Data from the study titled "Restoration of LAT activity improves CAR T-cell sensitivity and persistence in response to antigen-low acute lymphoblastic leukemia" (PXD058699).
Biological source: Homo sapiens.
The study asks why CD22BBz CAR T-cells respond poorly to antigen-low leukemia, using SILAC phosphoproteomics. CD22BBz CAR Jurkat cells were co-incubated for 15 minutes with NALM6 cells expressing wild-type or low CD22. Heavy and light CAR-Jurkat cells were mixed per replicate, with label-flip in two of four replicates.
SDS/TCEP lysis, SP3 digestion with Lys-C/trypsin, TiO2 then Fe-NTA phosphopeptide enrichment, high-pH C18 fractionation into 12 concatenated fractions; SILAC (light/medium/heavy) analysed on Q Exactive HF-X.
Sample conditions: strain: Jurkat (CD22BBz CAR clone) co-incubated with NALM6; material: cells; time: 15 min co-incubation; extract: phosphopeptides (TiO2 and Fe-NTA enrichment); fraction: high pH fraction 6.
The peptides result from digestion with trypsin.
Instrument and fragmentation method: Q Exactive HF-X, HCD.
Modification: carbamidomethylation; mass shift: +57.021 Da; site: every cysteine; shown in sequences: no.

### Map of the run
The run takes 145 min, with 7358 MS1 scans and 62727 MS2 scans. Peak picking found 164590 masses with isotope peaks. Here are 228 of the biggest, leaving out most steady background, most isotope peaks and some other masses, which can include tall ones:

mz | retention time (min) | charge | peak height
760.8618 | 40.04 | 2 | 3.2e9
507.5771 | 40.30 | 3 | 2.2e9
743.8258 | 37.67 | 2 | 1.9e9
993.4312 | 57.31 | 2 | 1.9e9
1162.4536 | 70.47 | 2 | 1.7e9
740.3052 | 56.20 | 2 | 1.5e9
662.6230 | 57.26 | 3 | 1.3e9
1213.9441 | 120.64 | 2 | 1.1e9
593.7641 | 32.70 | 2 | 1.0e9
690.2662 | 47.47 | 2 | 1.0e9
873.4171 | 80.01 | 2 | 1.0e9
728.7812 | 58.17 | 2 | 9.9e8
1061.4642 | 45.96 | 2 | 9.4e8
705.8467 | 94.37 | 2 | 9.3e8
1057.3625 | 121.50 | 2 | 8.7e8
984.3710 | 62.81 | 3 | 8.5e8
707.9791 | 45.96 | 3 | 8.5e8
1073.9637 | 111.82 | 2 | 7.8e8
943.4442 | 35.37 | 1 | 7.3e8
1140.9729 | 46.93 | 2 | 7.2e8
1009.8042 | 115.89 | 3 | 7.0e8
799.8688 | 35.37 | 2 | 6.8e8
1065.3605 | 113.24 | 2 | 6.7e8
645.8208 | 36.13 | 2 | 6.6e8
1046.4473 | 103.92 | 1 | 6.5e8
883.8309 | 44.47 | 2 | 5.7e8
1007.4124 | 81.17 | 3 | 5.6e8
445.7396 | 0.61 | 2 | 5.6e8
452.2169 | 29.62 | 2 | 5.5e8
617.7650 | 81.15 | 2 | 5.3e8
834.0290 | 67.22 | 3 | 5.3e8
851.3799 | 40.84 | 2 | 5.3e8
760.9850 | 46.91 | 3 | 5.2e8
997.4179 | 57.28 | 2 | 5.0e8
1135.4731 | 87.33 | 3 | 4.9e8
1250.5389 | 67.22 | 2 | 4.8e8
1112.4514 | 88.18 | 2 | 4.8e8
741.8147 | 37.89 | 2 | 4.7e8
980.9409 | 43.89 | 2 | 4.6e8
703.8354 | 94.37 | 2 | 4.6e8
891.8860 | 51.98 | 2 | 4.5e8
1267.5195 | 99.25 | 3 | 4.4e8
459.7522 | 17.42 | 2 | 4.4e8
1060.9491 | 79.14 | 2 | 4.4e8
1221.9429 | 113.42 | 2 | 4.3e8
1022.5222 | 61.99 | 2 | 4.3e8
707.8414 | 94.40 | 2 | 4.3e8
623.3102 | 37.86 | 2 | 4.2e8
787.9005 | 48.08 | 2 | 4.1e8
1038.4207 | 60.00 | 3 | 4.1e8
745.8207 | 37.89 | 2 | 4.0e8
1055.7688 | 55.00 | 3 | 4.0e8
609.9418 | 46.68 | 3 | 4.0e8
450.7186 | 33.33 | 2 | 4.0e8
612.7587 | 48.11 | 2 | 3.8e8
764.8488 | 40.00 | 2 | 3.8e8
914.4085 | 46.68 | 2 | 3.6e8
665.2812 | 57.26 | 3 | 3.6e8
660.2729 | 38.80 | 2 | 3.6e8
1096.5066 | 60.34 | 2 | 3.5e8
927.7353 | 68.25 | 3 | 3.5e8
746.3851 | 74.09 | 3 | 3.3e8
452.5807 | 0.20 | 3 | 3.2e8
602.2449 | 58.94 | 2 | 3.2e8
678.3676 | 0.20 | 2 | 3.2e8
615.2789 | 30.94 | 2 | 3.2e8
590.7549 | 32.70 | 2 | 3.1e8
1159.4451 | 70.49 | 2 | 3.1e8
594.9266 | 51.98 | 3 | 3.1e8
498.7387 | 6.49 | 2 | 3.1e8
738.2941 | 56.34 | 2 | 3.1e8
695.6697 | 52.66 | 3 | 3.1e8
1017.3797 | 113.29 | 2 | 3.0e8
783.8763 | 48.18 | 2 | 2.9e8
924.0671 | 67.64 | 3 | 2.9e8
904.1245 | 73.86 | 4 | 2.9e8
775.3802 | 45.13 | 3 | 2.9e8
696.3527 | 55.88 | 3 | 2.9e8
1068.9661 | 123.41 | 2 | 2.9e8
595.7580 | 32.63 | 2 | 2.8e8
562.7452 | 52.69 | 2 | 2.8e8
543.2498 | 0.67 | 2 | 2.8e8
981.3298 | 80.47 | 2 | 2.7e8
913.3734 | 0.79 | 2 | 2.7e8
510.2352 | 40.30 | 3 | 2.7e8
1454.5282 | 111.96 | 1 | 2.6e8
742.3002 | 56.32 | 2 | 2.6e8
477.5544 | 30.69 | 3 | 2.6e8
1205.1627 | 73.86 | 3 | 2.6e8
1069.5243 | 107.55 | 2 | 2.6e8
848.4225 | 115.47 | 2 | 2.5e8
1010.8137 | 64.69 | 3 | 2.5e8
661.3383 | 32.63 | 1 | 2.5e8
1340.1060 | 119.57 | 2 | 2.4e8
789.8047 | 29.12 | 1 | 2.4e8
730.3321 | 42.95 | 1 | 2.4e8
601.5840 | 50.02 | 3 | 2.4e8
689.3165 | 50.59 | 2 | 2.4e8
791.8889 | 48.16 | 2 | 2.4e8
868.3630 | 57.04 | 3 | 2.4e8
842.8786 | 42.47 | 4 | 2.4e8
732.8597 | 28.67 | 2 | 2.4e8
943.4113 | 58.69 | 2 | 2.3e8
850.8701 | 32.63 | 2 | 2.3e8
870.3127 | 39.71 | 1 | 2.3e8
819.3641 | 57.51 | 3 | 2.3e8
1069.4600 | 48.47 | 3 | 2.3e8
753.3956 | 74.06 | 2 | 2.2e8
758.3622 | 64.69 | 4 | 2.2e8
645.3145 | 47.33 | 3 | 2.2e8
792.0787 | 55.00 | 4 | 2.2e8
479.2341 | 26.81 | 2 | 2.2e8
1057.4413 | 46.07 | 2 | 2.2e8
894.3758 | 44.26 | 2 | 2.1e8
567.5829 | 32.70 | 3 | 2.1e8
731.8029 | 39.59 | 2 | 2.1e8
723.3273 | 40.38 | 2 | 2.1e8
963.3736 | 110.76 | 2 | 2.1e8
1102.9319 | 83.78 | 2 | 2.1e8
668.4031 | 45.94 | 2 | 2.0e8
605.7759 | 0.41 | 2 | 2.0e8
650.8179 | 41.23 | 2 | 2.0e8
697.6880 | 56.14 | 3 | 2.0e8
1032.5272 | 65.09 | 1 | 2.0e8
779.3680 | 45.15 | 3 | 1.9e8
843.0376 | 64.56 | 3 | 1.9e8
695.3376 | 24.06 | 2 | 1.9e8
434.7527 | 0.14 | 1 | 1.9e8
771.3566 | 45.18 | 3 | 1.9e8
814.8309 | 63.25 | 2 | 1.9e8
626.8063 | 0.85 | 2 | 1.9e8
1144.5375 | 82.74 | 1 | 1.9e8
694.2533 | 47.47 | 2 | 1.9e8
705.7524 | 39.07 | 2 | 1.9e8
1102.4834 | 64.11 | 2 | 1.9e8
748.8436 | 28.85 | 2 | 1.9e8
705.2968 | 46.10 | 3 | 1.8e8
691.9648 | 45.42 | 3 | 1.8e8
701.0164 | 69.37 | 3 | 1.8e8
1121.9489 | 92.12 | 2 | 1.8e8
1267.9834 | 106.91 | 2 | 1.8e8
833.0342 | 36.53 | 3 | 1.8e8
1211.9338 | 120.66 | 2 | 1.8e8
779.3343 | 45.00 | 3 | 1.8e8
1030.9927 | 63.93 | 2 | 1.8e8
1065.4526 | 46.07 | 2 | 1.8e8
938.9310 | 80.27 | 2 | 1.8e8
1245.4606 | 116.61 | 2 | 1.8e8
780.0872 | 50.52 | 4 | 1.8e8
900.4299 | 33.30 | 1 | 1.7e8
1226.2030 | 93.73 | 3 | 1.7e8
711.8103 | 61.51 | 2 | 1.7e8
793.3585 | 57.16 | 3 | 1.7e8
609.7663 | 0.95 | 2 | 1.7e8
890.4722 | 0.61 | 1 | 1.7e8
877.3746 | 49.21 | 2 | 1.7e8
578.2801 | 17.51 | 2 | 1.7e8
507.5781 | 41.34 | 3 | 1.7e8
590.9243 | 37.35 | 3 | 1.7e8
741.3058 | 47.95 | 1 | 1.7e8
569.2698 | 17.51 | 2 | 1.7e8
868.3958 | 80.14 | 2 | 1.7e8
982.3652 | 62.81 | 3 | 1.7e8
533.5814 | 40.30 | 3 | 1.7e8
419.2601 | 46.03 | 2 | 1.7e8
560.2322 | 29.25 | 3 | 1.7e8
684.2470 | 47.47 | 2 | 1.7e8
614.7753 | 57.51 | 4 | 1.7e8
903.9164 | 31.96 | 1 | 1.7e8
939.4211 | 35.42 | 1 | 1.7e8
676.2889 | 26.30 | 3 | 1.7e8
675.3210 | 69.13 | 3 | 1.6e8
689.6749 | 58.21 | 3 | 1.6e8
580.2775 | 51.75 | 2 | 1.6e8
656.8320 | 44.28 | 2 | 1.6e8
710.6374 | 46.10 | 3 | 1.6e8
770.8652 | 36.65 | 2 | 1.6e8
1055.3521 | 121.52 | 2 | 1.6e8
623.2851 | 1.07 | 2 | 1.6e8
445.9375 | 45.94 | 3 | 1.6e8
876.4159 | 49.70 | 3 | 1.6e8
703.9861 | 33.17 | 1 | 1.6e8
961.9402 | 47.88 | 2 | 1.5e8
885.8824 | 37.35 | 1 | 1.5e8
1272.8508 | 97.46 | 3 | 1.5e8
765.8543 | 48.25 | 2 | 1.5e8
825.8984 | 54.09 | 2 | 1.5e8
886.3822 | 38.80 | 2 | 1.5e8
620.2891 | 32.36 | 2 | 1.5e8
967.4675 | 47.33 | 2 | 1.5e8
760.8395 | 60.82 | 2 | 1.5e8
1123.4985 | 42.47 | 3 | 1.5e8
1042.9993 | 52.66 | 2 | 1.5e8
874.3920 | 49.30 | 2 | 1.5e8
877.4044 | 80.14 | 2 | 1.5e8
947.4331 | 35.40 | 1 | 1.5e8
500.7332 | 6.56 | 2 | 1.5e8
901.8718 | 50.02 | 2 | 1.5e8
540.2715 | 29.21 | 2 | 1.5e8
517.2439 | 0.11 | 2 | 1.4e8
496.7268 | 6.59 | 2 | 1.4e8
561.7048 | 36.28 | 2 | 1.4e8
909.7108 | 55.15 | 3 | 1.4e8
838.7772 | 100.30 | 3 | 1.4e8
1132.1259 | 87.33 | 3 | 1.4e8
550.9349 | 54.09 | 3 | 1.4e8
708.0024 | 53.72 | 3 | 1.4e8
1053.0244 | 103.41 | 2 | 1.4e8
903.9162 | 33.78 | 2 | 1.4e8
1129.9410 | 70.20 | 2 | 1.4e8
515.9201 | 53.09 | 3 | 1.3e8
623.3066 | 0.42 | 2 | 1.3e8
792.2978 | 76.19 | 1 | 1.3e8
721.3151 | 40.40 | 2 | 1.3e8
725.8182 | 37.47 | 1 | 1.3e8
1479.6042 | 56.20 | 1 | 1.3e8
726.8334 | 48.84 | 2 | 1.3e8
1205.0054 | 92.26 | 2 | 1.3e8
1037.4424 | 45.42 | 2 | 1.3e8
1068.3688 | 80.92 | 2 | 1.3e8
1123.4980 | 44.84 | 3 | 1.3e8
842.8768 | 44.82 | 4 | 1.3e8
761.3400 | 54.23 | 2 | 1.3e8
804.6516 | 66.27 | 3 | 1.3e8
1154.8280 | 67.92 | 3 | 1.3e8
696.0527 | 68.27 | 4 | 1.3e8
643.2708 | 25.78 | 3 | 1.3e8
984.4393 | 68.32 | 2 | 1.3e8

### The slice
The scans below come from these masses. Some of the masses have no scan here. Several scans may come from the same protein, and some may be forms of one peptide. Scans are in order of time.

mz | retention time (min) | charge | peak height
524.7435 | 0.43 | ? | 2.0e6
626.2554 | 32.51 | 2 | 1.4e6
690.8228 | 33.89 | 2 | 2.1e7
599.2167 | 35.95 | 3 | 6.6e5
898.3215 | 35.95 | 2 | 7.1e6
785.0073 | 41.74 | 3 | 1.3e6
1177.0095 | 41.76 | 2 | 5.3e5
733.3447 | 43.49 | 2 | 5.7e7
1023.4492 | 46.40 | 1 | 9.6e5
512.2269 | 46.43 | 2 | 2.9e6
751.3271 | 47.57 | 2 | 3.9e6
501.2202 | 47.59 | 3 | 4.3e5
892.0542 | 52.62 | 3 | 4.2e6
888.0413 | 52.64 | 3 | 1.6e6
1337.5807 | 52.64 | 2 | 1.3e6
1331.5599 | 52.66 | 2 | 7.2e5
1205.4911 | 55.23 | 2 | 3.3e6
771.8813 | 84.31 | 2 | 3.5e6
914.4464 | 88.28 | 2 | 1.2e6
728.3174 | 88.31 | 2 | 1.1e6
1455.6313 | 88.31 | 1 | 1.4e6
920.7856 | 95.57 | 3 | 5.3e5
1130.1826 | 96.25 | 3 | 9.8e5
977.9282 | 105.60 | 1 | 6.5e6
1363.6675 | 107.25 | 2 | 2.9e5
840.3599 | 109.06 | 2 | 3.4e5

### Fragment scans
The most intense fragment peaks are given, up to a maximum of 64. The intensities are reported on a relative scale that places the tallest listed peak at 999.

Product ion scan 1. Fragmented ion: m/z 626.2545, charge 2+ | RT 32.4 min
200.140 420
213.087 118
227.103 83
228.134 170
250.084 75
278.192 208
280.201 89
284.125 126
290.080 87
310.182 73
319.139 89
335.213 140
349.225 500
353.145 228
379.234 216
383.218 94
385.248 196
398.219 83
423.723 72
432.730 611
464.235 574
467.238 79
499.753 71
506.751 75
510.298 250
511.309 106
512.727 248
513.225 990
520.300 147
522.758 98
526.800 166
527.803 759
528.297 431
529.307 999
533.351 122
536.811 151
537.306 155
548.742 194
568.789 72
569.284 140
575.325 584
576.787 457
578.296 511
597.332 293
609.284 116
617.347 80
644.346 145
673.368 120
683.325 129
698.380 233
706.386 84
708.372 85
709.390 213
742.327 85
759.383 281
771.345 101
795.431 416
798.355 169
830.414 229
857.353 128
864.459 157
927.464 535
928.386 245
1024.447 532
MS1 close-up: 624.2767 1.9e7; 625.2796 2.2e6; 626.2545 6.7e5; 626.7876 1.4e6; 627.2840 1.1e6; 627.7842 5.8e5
Annotation:
y2 +ER(+6)	310.18
y4 +SL	510.30
y5 +S	597.33
y6 +T	698.38
y7 +P	795.43
y7++	398.22
b2 +EC	290.08
y8-H3PO4	864.46
y8-H3PO4++	432.73
Interpretation: ECS(ph)PTSSLER(+6)
Estimated probability: 90%
Protein: PHD and RING finger domain-containing protein 1 (PHRF1, Q9P1Y6)

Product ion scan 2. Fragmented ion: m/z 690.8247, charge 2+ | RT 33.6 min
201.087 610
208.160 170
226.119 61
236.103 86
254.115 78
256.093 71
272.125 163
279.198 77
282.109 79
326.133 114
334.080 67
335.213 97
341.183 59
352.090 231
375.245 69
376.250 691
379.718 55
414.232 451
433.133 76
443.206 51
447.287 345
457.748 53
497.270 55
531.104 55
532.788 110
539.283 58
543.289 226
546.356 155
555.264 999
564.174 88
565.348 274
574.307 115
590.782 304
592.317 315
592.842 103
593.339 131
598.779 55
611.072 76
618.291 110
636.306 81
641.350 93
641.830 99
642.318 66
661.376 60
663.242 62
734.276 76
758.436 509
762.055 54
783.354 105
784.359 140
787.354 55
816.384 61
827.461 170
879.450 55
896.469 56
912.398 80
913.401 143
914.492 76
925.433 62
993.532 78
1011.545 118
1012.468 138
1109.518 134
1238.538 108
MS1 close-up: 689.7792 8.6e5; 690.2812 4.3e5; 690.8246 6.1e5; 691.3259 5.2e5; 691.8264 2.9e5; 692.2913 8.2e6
Annotation:
y2 +GK(+4)	208.16
y3 +A	279.20
y4 +P	376.25
y5 +A	447.29
y6 +V	546.36
y8 +PD	758.44
y8++	379.72
y9 +S(ph)	925.43
y10 +S	1012.47
y11 +P	1109.52
y11++	555.26
y12++ +A	590.78
b2 +AE	201.09
b3 +A	272.13
y9-H3PO4	827.46
y9-H3PO4++	414.23
y10-H3PO4	914.49
y10-H3PO4++	457.75
y11-H3PO4	1011.55
b3-H2O	254.12
precursor-H3PO4++	641.83
internal PAG	226.12
internal PSS(ph)-H2O	334.08
internal PSS(ph)	352.09
internal PSS(ph)PD	564.17
internal PSS(ph)PDV	663.24
Interpretation: AEAPSS(ph)PDVAPAGK(+4)
Estimated probability: 99%
Protein: PHD and RING finger domain-containing protein 1 (PHRF1, Q9P1Y6)

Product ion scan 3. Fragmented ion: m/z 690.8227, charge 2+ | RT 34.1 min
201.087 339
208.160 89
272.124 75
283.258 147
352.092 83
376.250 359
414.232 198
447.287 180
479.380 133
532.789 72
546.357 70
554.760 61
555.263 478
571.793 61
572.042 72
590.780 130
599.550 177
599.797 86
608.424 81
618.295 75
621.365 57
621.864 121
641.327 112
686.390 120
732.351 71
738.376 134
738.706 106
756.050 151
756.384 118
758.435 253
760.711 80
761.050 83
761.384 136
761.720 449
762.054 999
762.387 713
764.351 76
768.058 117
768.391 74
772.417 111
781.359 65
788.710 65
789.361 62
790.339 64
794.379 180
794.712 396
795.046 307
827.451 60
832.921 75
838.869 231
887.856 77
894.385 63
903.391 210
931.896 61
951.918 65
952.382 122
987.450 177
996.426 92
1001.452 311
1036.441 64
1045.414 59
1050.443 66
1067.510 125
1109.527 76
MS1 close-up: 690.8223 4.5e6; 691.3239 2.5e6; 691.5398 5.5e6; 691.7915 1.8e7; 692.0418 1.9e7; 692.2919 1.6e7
Same precursor as scan 2 and at about the same time. The peaks in common include that scan's y2, y4, y5, y6, y8, y11, y11++ and y12++.
Annotation:
y2 +GK(+4)	208.16
y4 +PA	376.25
y5 +A	447.29
y6 +V	546.36
y8 +PD	758.44
y11 +PSS(ph)	1109.53
y11++	555.26
y12++ +A	590.78
b2 +AE	201.09
b3 +A	272.12
y9-H3PO4	827.45
y9-H3PO4++	414.23
internal PSS(ph)	352.09
Interpretation: AEAPSS(ph)PDVAPAGK(+4)
Estimated probability: 95%
Protein: PHD and RING finger domain-containing protein 1 (PHRF1, Q9P1Y6)

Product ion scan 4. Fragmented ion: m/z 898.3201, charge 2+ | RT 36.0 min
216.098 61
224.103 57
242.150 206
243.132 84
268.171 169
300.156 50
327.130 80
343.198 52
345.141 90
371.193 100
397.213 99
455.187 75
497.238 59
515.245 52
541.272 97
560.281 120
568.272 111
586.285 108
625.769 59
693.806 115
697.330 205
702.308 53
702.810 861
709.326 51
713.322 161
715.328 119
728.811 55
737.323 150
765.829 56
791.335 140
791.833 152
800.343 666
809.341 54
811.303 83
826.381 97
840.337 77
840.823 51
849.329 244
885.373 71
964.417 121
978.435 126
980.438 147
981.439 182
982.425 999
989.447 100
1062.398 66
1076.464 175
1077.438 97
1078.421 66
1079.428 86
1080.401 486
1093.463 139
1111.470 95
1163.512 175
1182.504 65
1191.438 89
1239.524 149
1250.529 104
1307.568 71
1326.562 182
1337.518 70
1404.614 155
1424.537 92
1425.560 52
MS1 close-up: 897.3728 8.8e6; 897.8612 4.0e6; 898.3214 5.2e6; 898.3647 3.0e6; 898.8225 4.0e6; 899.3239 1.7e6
Annotation:
y2 +SR(+6)	268.17
y3 +E	397.21
y4 +Y	560.28
y5 +H	697.33
y6 +E	826.38
y7 +Y	989.45
y8 +S	1076.46
y9 +S	1163.51
y10 +S	1250.53
y10++	625.77
y11 +G	1307.57
y12 +P	1404.61
y12++	702.81
y6-NH3	809.34
y12-H2O++	693.81
y13-H3PO4++	737.32
y14-H3PO4++	765.83
precursor-H3PO4++	849.33
Interpretation: S(ph)GS(ph)PGSSSYEHYESR(+6)
Estimated probability: 99%
Protein: PHD and RING finger domain-containing protein 1 (PHRF1, Q9P1Y6)

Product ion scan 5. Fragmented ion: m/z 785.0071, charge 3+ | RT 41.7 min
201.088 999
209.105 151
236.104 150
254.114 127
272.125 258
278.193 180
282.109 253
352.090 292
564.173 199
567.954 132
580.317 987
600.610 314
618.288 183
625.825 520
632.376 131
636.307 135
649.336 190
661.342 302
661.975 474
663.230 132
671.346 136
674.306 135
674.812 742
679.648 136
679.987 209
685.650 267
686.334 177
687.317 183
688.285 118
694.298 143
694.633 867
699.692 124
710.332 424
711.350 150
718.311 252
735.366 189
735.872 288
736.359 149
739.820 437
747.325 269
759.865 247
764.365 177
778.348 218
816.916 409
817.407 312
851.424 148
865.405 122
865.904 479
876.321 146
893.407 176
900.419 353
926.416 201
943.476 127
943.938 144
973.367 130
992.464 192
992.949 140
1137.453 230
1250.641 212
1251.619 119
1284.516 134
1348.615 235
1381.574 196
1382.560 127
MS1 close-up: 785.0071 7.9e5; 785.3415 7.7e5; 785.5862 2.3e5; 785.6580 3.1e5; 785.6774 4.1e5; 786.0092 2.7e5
Compared with scan 2, the neutral mass is about 972.36 Da heavier. The peaks in common include scan 2's b2 and b3. Moved by the same mass, divided by the ion's charge: scan 2's y4 to 1348.62 (y13 here), y8++ to 865.90 (y17++ here).
Annotation:
y6	580.32
y13	1348.62
y13++	674.81
y14++ +A	710.33
y15++ +V	759.87
y17++ +PD	865.90
y20+++ +PSS(ph)	694.63
y21+++ +A	718.31
b2 +AE	201.09
b3 +A	272.13
y7-H3PO4	649.34
y8-H3PO4	764.37
y9-H3PO4	893.41
y9-H2O	973.37
y13-H3PO4	1250.64
y13-H3PO4++	625.83
y14-H3PO4++	661.34
y17-H3PO4++	816.92
y18-H3PO4++	900.42
y19-H3PO4++	943.94
y20-H3PO4++	992.46
b3-H2O	254.11
internal PSS(ph)	352.09
internal PSS(ph)PD	564.17
Interpretation: AEAPSS(ph)PDVAPAGK(+4)EDS(ph)PSASGR(+6)
Estimated probability: 98%
Protein: PHD and RING finger domain-containing protein 1 (PHRF1, Q9P1Y6)

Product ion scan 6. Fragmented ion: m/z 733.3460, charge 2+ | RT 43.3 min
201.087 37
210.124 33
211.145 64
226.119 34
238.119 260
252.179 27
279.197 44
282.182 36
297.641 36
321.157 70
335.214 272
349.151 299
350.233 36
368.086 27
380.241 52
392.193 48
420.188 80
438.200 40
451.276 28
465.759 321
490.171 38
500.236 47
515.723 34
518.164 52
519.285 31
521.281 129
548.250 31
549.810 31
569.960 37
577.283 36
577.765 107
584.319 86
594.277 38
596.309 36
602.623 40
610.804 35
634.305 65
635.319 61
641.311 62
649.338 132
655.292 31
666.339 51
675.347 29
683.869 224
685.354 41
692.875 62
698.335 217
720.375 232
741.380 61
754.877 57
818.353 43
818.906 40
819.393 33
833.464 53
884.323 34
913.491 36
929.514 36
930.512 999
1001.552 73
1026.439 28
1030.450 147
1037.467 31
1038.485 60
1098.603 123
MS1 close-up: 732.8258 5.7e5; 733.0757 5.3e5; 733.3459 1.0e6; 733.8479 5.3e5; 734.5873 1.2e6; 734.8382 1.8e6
Annotation:
y3 +PGR(+6)	335.21
y5 +GE	521.28
y6 +Q	649.34
y7 +A	720.38
y8 +L	833.46
y9 +P	930.51
y9++	465.76
y10 +A	1001.55
y11 +P	1098.60
y11++	549.81
b2 +EA	201.09
b3 +S(ph)	368.09
y9-NH3	913.49
y12-H3PO4++	584.32
b5-H3PO4	438.20
b5-H2O	518.16
internal PL	211.15
internal APL	282.18
internal PLAQGE	596.31
Interpretation: EAS(ph)PAPLAQGEPGR(+6)
Estimated probability: 99%
Protein: PHD and RING finger domain-containing protein 1 (PHRF1, Q9P1Y6)

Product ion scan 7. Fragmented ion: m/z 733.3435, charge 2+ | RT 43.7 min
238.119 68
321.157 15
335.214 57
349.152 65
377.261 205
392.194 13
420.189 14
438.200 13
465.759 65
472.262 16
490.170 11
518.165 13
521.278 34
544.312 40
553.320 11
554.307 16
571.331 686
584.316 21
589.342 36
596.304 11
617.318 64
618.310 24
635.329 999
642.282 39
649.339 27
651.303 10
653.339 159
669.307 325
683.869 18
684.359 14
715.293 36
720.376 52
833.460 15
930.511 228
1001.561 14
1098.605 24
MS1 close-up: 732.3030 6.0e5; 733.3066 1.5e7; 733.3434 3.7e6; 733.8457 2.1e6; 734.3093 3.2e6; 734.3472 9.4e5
Same precursor as scan 6 and at about the same time. Shared peaks include that scan's y5, y6, y7, y8, y9, y9++, y10 and y11.
Annotation:
y3 +PGR(+6)	335.21
y5 +GE	521.28
y6 +Q	649.34
y7 +A	720.38
y8 +L	833.46
y9 +P	930.51
y9++	465.76
y10 +A	1001.56
y11 +P	1098.61
y12-H3PO4++	584.32
b5-H3PO4	438.20
b5-H2O	518.17
precursor-H3PO4++	684.36
Interpretation: EAS(ph)PAPLAQGEPGR(+6)
Estimated probability: 99%
Protein: PHD and RING finger domain-containing protein 1 (PHRF1, Q9P1Y6)

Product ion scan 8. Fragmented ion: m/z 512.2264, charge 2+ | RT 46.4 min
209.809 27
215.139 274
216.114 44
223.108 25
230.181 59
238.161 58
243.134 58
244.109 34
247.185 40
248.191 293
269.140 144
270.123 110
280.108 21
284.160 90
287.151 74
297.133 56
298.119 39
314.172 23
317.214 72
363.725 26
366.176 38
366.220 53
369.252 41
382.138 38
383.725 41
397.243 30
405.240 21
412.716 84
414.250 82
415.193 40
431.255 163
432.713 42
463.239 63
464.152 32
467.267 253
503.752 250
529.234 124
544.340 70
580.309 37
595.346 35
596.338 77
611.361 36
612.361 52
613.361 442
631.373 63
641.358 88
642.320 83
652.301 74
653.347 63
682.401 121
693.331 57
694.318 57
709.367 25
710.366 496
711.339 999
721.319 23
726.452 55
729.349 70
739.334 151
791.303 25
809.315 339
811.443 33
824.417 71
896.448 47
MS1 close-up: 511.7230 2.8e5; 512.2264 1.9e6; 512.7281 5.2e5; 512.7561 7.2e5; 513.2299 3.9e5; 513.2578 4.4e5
Annotation:
y2 +PK(+4)	248.19
y3 +S(ph)	415.19
y4 +N	529.23
y5 +I	642.32
y6 +S(ph)	809.32
b2 +TI	215.14
b3 +S(ph)	382.14
y2-H2O	230.18
y3-H3PO4	317.21
y4-H3PO4	431.26
y5-H3PO4	544.34
y6-H3PO4	711.34
y6-H2O	791.30
y7-H3PO4	824.42
y7-H3PO4++	412.72
b3-H3PO4	284.16
b4-H3PO4	397.24
precursor-H3PO4++	463.24
Interpretation: TIS(ph)INS(ph)PK(+4)
Estimated probability: 99%
Protein: PHD and RING finger domain-containing protein 1 (PHRF1, Q9P1Y6)

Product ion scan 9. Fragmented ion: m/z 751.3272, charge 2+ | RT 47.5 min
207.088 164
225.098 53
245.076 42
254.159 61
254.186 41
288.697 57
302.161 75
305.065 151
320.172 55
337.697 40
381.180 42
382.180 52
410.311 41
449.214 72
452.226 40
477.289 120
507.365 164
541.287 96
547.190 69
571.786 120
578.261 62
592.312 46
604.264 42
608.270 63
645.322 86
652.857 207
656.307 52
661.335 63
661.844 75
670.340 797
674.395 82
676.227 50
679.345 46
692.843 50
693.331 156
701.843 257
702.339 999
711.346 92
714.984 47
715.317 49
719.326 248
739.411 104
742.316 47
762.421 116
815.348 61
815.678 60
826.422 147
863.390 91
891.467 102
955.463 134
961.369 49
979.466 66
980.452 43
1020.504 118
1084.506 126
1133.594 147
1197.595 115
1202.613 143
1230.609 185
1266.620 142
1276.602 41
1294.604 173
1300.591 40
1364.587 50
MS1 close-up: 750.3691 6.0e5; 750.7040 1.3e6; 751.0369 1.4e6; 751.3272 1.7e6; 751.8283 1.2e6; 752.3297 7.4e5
Annotation:
y4	541.29
y5 +D	656.31
y7 +GL	826.42
y8 +E	955.46
y9 +E	1084.51
y10 +L	1197.60
y11 +S(ph)	1364.59
b2 +HS(ph)	305.07
b4 +LE	547.19
b8	961.37
y4-CH4SO	477.29
y5-CH4SO	592.31
y7-CH4SO	762.42
y8-CH4SO	891.47
y9-CH4SO	1020.50
y10-CH4SO	1133.59
y11-H3PO4	1266.62
y11-CH4SO	1300.59
b2-H3PO4	207.09
b3-H3PO4	320.17
b4-H3PO4	449.21
b5-H3PO4	578.26
b8-H3PO4	863.39
precursor-H3PO4++	702.34
precursor-CH4SO++	719.33
precursor-H2O++	742.32
Interpretation: HS(ph)LEEGLDM(ox)VNR(+6)
Estimated probability: 99%
Protein: PABIR family member 2 (PABIR2, Q7Z309)

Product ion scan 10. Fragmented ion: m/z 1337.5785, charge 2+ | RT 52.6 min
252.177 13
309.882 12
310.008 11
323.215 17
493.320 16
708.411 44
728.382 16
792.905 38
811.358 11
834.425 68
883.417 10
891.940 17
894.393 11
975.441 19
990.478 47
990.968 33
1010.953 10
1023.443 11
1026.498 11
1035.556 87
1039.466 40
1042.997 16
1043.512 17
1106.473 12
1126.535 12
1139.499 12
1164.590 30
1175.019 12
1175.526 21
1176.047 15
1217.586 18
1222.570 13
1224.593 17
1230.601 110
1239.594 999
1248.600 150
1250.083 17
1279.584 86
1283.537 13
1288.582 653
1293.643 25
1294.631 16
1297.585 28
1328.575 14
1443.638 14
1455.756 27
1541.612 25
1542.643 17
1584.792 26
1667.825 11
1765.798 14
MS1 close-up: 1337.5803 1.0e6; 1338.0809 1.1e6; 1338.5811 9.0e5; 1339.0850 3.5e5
Annotation:
y2 +AR(+6)	252.18
y3 +A	323.22
y5 +GL	493.32
y7 +SQ	708.41
y10 +PTE	1035.56
y11 +E	1164.59
y12 +E	1293.64
y13 +R(+6)	1455.76
y13++	728.38
y14 +E	1584.79
y14++	792.91
y15 +T(ph)	1765.80
y15++	883.42
y15-H3PO4	1667.83
y15-H3PO4++	834.43
y16-H3PO4++	891.94
y17-H3PO4++	975.44
y18-H3PO4++	1010.95
y19-H3PO4++	1039.47
y21-H3PO4++	1139.50
y22-H3PO4++	1175.02
b10-H3PO4	811.36
b13-H3PO4	1283.54
b15-H3PO4	1541.61
precursor-H3PO4++	1288.58
precursor-H2O++	1328.58
y22-H3PO4++ isotope	1175.53
Interpretation: GAVAAEGAS(ph)DT(ph)ER(+6)EEPTESQGLAAR(+6)
Estimated probability: 99%
Protein: PHD and RING finger domain-containing protein 1 (PHRF1, Q9P1Y6)

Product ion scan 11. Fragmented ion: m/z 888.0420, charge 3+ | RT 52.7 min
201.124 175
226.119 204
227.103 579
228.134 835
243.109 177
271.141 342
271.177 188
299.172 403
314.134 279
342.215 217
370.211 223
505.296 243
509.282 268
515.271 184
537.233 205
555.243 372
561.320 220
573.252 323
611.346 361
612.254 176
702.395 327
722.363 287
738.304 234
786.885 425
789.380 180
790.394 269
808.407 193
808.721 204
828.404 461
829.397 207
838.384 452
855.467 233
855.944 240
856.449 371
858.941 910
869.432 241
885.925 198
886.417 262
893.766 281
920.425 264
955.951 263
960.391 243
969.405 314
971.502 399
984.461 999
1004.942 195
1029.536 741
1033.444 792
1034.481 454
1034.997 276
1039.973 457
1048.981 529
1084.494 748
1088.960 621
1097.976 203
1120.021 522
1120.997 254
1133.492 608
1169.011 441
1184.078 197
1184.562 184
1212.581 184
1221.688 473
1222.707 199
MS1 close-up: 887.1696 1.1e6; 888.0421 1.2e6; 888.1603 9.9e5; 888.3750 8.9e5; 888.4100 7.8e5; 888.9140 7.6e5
Annotation:
y7	702.40
y10 +PTE	1029.54
y10++	515.27
y13++ +REE	722.36
y14++ +E	786.89
b3 +GAV	228.13
b4 +A	299.17
b5 +A	370.21
y15-H3PO4++	828.40
y16-H3PO4++	885.93
y18-H3PO4++	1004.94
y19-H3PO4++	1033.44
y20-H3PO4++	1097.98
y21-H3PO4++	1133.49
y22-H3PO4++	1169.01
a4	271.18
a5	342.22
Interpretation: GAVAAEGAS(ph)DT(ph)EREEPTESQGLAAR
Estimated probability: 99%
Protein: PHD and RING finger domain-containing protein 1 (PHRF1, Q9P1Y6)

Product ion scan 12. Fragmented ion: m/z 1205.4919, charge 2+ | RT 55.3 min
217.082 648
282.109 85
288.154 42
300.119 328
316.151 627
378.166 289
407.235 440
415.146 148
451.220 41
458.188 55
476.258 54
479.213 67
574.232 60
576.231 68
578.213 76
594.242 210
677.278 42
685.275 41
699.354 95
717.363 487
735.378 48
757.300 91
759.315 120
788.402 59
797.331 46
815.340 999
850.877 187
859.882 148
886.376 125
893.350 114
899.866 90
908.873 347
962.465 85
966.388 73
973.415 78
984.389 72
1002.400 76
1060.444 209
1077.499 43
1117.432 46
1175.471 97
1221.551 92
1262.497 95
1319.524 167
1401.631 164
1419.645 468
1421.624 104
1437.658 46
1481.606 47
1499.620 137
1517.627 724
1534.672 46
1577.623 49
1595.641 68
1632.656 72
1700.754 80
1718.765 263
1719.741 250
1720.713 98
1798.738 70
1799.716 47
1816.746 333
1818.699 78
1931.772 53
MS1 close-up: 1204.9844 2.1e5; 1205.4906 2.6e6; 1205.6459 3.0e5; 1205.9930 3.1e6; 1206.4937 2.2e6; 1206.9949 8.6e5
Annotation:
y3 +PER(+6)	407.24
y4 +S(ph)	574.23
y7 +PGS	815.34
y8 +A	886.38
y9 +S	973.42
y10 +S	1060.44
y11 +D	1175.47
y12 +S	1262.50
y13 +G	1319.52
y15 +PT	1517.63
y15++	759.32
y16 +D	1632.66
y18 +PS	1816.75
y18++	908.87
y19 +D	1931.77
y19++	966.39
b2 +SE	217.08
b3 +V	316.15
b4 +Y	479.21
b5 +D	594.24
b8 +PSD	893.35
b16	1595.64
y4-H3PO4	476.26
y7-H3PO4	717.36
y7-H2O	797.33
y8-H3PO4	788.40
y10-H3PO4	962.47
y11-H3PO4	1077.50
y13-H3PO4	1221.55
y15-H3PO4	1419.65
y15-H2O	1499.62
y16-H3PO4	1534.67
y18-H3PO4	1718.77
y18-H2O	1798.74
y18-NH3	1799.72
y18-H3PO4++	859.88
y18-H2O++	899.87
b5-H2O	576.23
b16-H2O	1577.62
a3	288.15
a4	451.22
internal DPS-H2O	282.11
internal DPS	300.12
internal VYD	378.17
internal DPSD	415.15
internal PTGSD	458.19
Interpretation: SEVYDPSDPTGSDSSAPGSS(ph)PER(+6)
Estimated probability: 99%
Protein: PHD and RING finger domain-containing protein 1 (PHRF1, Q9P1Y6)

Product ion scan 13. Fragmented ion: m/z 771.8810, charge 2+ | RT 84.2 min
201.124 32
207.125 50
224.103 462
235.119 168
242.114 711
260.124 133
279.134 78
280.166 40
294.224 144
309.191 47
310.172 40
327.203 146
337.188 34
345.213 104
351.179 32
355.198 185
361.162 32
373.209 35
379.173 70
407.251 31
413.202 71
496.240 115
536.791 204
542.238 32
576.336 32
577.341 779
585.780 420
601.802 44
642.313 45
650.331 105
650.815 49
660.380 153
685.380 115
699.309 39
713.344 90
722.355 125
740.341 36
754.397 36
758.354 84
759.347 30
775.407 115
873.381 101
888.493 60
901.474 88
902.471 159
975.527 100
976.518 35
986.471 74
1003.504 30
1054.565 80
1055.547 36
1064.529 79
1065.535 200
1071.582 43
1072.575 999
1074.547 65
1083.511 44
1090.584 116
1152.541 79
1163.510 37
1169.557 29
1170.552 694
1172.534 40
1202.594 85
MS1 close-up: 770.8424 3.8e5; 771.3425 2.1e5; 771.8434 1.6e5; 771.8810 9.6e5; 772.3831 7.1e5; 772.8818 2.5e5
Annotation:
y2 +LR(+6)	294.22
y5 +PGE	577.34
y6 +T(ph)	758.35
y7 +D	873.38
y8 +L	986.47
y10 +PS	1170.55
y10++	585.78
b3 +ATS	260.12
b4 +L	373.21
y6-H3PO4	660.38
y6-H2O	740.34
y7-H3PO4	775.41
y8-H3PO4	888.49
y9-H3PO4	975.53
y10-H3PO4	1072.58
y10-H2O	1152.54
y10-H3PO4++	536.79
b3-H2O	242.11
b4-H2O	355.20
a4	345.21
internal SL	201.12
internal PSLD	413.20
Interpretation: ATSLPSLDT(ph)PGELR(+6)
Estimated probability: 99%
Protein: Docking protein 3 (DOK3, Q7L591)

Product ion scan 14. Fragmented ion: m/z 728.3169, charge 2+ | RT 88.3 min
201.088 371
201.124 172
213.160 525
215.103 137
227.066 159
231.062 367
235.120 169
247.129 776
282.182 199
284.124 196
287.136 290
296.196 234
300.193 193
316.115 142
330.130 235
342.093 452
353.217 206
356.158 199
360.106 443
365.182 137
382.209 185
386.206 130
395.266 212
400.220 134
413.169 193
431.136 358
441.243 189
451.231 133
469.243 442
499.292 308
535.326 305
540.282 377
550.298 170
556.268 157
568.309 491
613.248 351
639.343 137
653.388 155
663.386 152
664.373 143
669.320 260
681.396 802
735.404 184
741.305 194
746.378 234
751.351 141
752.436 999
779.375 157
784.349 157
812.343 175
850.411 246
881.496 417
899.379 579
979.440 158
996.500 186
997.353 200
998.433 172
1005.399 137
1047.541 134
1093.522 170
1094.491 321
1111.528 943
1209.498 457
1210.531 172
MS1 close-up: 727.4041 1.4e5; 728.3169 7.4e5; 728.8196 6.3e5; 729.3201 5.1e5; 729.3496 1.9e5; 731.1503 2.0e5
Annotation:
y2 +VE	247.13
b2 +IV	213.16
b3 +S	300.19
b5 +AQ	499.29
b7 +S(ph)L	779.38
b8 +A	850.41
b9 +E	979.44
b10 +D	1094.49
b11 +D	1209.50
b3-H2O	282.18
b4-H2O	353.22
b6-H3PO4	568.31
b7-H3PO4	681.40
b8-H3PO4	752.44
b10-H3PO4	996.50
b11-H3PO4	1111.53
internal SAQ	287.14
internal AED	316.12
internal DDV	330.13
internal EDD-H2O	342.09
internal EDD	360.11
internal VSAQ	386.21
Interpretation: IVSAQS(ph)LAEDDVE
Estimated probability: 98%
Protein: Mitochondrial import receptor subunit TOM20 homolog (TOMM20, Q15388)

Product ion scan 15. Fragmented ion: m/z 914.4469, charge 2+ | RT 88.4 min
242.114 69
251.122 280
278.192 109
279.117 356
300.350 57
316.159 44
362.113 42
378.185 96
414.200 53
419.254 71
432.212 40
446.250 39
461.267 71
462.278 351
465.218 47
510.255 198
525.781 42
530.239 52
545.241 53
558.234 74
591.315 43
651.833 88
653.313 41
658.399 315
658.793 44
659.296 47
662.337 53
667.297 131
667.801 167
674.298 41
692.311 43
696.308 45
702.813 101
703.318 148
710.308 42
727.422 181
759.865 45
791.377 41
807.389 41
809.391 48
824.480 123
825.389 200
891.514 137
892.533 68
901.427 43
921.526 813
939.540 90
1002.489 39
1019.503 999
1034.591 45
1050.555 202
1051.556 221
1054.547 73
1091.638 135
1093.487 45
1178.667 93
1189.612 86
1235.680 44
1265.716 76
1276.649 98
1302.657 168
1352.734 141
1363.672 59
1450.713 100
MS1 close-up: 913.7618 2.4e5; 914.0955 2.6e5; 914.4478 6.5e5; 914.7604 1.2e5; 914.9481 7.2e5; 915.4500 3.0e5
Annotation:
y2 +PR(+6)	278.19
y4 +PS	462.28
y6 +PV	658.40
y7 +S(ph)	825.39
y9 +PP	1019.50
y9++	510.26
y11 +GL	1189.61
y12 +S	1276.65
y13 +S	1363.67
y14 +S	1450.71
b2 +MF	279.12
b3 +V	378.19
b4 +S	465.22
b7 +SSG	696.31
b8 +L	809.39
y7-H3PO4	727.42
y7-H2O	807.39
y8-H3PO4	824.48
y9-H3PO4	921.53
y9-NH3	1002.49
y9-H3PO4++	461.27
y11-H3PO4	1091.64
y12-H3PO4	1178.67
y14-H3PO4	1352.73
b8-H2O	791.38
a2	251.12
internal PPS(ph)	362.11
internal PPS(ph)PV	558.23
Interpretation: MFVSSSGLPPS(ph)PVPSPR(+6)
Estimated probability: 99%
Protein: PABIR family member 2 (PABIR2, Q7Z309)

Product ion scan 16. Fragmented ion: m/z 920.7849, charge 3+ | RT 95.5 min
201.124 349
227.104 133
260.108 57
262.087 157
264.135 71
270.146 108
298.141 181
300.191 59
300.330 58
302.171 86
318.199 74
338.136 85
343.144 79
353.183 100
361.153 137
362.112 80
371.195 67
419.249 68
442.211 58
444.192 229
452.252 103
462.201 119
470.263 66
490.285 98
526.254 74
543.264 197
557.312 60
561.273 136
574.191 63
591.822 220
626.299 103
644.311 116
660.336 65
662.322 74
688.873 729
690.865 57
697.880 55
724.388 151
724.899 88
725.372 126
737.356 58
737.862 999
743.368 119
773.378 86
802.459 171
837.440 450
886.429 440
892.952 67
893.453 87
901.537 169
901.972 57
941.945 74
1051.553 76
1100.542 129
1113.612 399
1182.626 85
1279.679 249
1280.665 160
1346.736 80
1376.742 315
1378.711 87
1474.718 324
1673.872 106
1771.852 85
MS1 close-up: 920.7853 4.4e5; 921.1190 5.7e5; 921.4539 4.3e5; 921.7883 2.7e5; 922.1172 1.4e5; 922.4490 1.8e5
Annotation:
y2 +HR(+6)	318.20
y3 +T	419.25
y4 +A	490.29
y7 +LQA	802.46
y8 +V	901.54
y10 +PD	1113.61
y10++	557.31
y13 +PPS(ph)	1474.72
y13++	737.86
y14++ +A	773.38
y16 +PE	1771.85
y16++	886.43
y20++	1100.54
b2 +TV	201.12
b3 +T	302.17
b4 +C	462.20
b5 +V	561.27
b6 +T	662.32
y11-H3PO4	1182.63
y11-H3PO4++	591.82
y12-H3PO4	1279.68
y13-H3PO4	1376.74
y13-H3PO4++	688.87
y14-H3PO4++	724.39
y16-H3PO4	1673.87
y16-H3PO4++	837.44
y17-H3PO4++	901.97
y17-H2O++	941.95
y20-H3PO4++	1051.55
b4-H2O	444.19
b5-H2O	543.26
b6-H2O	644.31
b7-H2O	743.37
internal EP	227.10
internal CV	260.11
internal TC	262.09
internal PEA	298.14
internal VTV	300.19
internal VTC-H2O	343.14
internal VTC	361.15
internal PPS(ph)	362.11
internal PPS(ph)PD	574.19
Interpretation: TVTCVTVVEPEAPPS(ph)PDVLQAATHR(+6)
Estimated probability: 99%
Protein: PHD and RING finger domain-containing protein 1 (PHRF1, Q9P1Y6)

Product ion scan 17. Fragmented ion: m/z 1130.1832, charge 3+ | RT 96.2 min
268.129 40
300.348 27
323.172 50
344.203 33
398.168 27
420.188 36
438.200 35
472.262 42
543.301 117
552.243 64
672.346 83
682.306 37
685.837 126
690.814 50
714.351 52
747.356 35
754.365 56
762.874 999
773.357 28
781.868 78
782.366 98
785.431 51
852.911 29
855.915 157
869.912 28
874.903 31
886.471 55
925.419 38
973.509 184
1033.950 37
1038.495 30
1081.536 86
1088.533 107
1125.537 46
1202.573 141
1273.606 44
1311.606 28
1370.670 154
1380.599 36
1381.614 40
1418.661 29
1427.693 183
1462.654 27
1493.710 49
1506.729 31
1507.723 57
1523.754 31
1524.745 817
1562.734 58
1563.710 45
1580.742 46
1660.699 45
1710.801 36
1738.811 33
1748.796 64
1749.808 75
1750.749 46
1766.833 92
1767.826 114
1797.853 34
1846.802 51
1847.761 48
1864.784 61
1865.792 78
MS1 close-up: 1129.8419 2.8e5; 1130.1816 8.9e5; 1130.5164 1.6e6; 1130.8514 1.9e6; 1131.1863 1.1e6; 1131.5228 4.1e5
Annotation:
y2 +YR(+6)	344.20
y3 +Q	472.26
y4 +A	543.30
y5 +E	672.35
y6 +L	785.43
y7 +T	886.47
y8 +S	973.51
y9 +D	1088.53
y10 +N	1202.57
y11 +A	1273.61
y12 +P	1370.67
y12++	685.84
y13 +G	1427.69
y13++	714.35
y14 +P	1524.75
y14++	762.87
y15 +W	1710.80
y15++	855.92
y16 +S	1797.85
y28++	1562.73
b16	1864.78
y14-H2O	1506.73
y14-NH3	1507.72
y14-NH3++	754.37
b3-H3PO4	268.13
b13-H3PO4	1380.60
b13-H3PO4++	690.81
b14-H3PO4	1493.71
b14-H3PO4++	747.36
b15-H3PO4	1580.74
b15-H2O	1660.70
b16-H3PO4	1766.83
b16-H2O	1846.80
b16-NH3	1847.76
internal PGPA	323.17
internal PAND	398.17
internal PGPAND	552.24
b13-H3PO4 isotope	1381.61
b16-H3PO4 isotope	1767.83
b16 isotope	1865.79
Interpretation: S(ph)PTTSPIYHNGQDLSWPGPANDSTLEAQYR(+6)
Estimated probability: 65%
Other candidates: SPTTS(ph)PIYHNGQDLSWPGPANDSTLEAQYR(+6) 25%
Same sequence; the site is what is uncertain.
Protein: Docking protein 3 (DOK3, Q7L591)

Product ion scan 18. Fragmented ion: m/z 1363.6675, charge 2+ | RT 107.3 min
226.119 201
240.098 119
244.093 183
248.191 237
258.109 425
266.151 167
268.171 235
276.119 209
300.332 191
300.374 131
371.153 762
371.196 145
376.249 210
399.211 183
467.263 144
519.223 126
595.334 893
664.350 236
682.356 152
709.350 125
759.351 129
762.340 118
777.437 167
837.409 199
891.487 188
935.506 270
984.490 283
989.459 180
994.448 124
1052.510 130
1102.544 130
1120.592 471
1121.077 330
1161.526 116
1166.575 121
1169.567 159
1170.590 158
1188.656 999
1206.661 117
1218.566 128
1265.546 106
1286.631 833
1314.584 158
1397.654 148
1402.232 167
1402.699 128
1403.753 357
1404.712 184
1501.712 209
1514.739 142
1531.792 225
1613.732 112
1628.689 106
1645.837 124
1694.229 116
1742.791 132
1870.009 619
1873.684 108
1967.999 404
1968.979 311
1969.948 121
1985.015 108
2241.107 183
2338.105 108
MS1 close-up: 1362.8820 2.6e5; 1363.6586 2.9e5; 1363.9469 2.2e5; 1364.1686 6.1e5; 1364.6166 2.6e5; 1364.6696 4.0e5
Annotation:
y2 +SR(+6)	268.17
y3 +M	399.21
y5 +PV	595.33
y6 +S(ph)	762.34
y8 +NL	989.46
y9 +L	1102.54
y11 +PS	1286.63
y13 +SQ	1501.71
y17++	984.49
y21	2338.11
y21++	1169.57
b3 +SST	276.12
b8	759.35
y6-H3PO4	664.35
y7-H3PO4	777.44
y8-H3PO4	891.49
y11-H3PO4	1188.66
y12-NH3	1397.65
y13-H3PO4	1403.75
y14-H3PO4	1531.79
y17-H3PO4	1870.01
y17-H3PO4++	935.51
y18-H3PO4	1985.02
b3-H2O	258.11
b4-H2O	371.20
internal PQ	226.12
internal PQLQ	467.26
internal PQLQSQ	682.36
Interpretation: SSTLPSADPQLQSQPSLNLS(ph)PVMSR(+6)
Estimated probability: 99%
Protein: Transcription factor E2F7 (E2F7, Q96AV8)

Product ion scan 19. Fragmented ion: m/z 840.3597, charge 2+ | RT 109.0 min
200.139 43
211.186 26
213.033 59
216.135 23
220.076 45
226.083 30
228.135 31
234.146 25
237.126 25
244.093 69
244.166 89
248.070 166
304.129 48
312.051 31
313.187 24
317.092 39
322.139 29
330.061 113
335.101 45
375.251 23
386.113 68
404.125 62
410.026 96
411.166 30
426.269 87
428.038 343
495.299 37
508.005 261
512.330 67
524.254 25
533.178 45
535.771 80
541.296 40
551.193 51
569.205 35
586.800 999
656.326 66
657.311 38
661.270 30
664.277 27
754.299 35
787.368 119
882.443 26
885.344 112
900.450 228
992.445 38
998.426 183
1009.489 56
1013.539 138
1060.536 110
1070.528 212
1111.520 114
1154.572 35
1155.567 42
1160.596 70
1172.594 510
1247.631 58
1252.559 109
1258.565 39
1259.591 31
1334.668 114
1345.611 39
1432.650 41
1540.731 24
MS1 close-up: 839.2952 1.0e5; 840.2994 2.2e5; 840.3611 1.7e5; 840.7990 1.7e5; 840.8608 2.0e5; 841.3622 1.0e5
Annotation:
y2 +PK	244.17
y3 +S(ph)	411.17
y4 +L	524.25
y6 +DD	754.30
y7 +M	885.34
y8 +L	998.43
y9 +I	1111.52
y10 +F	1258.57
y11 +S	1345.61
y12 +S	1432.65
b2 +SC	248.07
b3 +S	335.10
b5 +SF	569.21
y3-H3PO4	313.19
y4-H3PO4	426.27
y5-H3PO4	541.30
y6-H3PO4	656.33
y7-H3PO4	787.37
y8-H3PO4	900.45
y9-H3PO4	1013.54
y10-H3PO4	1160.60
y11-H3PO4	1247.63
y12-H3PO4	1334.67
b3-H2O	317.09
b4-H2O	404.13
b5-H2O	551.19
b6-H2O	664.28
a2	220.08
internal SSF-H2O	304.13
internal SSF	322.14
Interpretation: SCSSFILMDDLS(ph)PK
Estimated probability: 99%
Protein: PABIR family member 2 (PABIR2, Q7Z309)

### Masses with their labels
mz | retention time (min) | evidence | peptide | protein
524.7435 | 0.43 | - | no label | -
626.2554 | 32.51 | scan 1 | ECS(ph)PTSSLER(+6) | PHRF1
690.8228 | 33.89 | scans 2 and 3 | AEAPSS(ph)PDVAPAGK(+4) | PHRF1
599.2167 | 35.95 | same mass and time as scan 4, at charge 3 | S(ph)GS(ph)PGSSSYEHYESR(+6) | PHRF1
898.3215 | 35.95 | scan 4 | S(ph)GS(ph)PGSSSYEHYESR(+6) | PHRF1
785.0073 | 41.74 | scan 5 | AEAPSS(ph)PDVAPAGK(+4)EDS(ph)PSASGR(+6) | PHRF1
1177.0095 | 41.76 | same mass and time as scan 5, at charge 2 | AEAPSS(ph)PDVAPAGK(+4)EDS(ph)PSASGR(+6) | PHRF1
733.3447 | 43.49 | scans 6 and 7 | EAS(ph)PAPLAQGEPGR(+6) | PHRF1
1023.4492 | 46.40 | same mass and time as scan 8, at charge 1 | TIS(ph)INS(ph)PK(+4) | PHRF1
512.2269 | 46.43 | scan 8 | TIS(ph)INS(ph)PK(+4) | PHRF1
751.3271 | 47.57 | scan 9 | HS(ph)LEEGLDM(ox)VNR(+6) | PABIR2
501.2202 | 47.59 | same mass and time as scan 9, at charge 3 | HS(ph)LEEGLDM(ox)VNR(+6) | PABIR2
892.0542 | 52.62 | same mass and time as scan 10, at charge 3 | GAVAAEGAS(ph)DT(ph)ER(+6)EEPTESQGLAAR(+6) | PHRF1
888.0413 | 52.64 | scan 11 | GAVAAEGAS(ph)DT(ph)EREEPTESQGLAAR | PHRF1
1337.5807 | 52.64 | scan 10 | GAVAAEGAS(ph)DT(ph)ER(+6)EEPTESQGLAAR(+6) | PHRF1
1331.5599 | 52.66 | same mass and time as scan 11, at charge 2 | GAVAAEGAS(ph)DT(ph)EREEPTESQGLAAR | PHRF1
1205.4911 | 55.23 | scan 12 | SEVYDPSDPTGSDSSAPGSS(ph)PER(+6) | PHRF1
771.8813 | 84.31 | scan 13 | ATSLPSLDT(ph)PGELR(+6) | DOK3
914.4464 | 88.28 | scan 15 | MFVSSSGLPPS(ph)PVPSPR(+6) | PABIR2
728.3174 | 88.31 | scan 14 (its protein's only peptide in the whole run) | IVSAQS(ph)LAEDDVE | TOMM20 (rests on one peptide)
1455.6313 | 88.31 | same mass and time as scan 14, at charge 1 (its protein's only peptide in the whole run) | IVSAQS(ph)LAEDDVE | TOMM20 (rests on one peptide)
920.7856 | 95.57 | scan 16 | TVTCVTVVEPEAPPS(ph)PDVLQAATHR(+6) | PHRF1
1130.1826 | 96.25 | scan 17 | S(ph)PTTSPIYHNGQDLSWPGPANDSTLEAQYR(+6) (site uncertain) | DOK3
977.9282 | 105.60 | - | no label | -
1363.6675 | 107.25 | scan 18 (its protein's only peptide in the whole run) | SSTLPSADPQLQSQPSLNLS(ph)PVMSR(+6) | E2F7 (rests on one peptide)
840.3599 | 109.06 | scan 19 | SCSSFILMDDLS(ph)PK | PABIR2

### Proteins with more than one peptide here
- Scans 1, 2, 3, 4, 5, 6, 7, 8, 10, 11, 12 and 16: 9 peptides of PHD and RING finger domain-containing protein 1 (PHRF1, Q9P1Y6). These scans cover residues 827-849, 862-869, 907-931, 959-983, 1093-1107, 1122-1131, 1200-1213 and 1355-1377 of its 1649 residues.
- Scans 9, 15 and 19: 3 peptides of PABIR family member 2 (PABIR2, Q7Z309). These scans cover residues 57-68, 127-143 and 234-247 of its 247 residues.
- Scans 13 and 17: 2 peptides of Docking protein 3 (DOK3, Q7L591). These scans cover residues 328-341 and 425-454 of its 496 residues.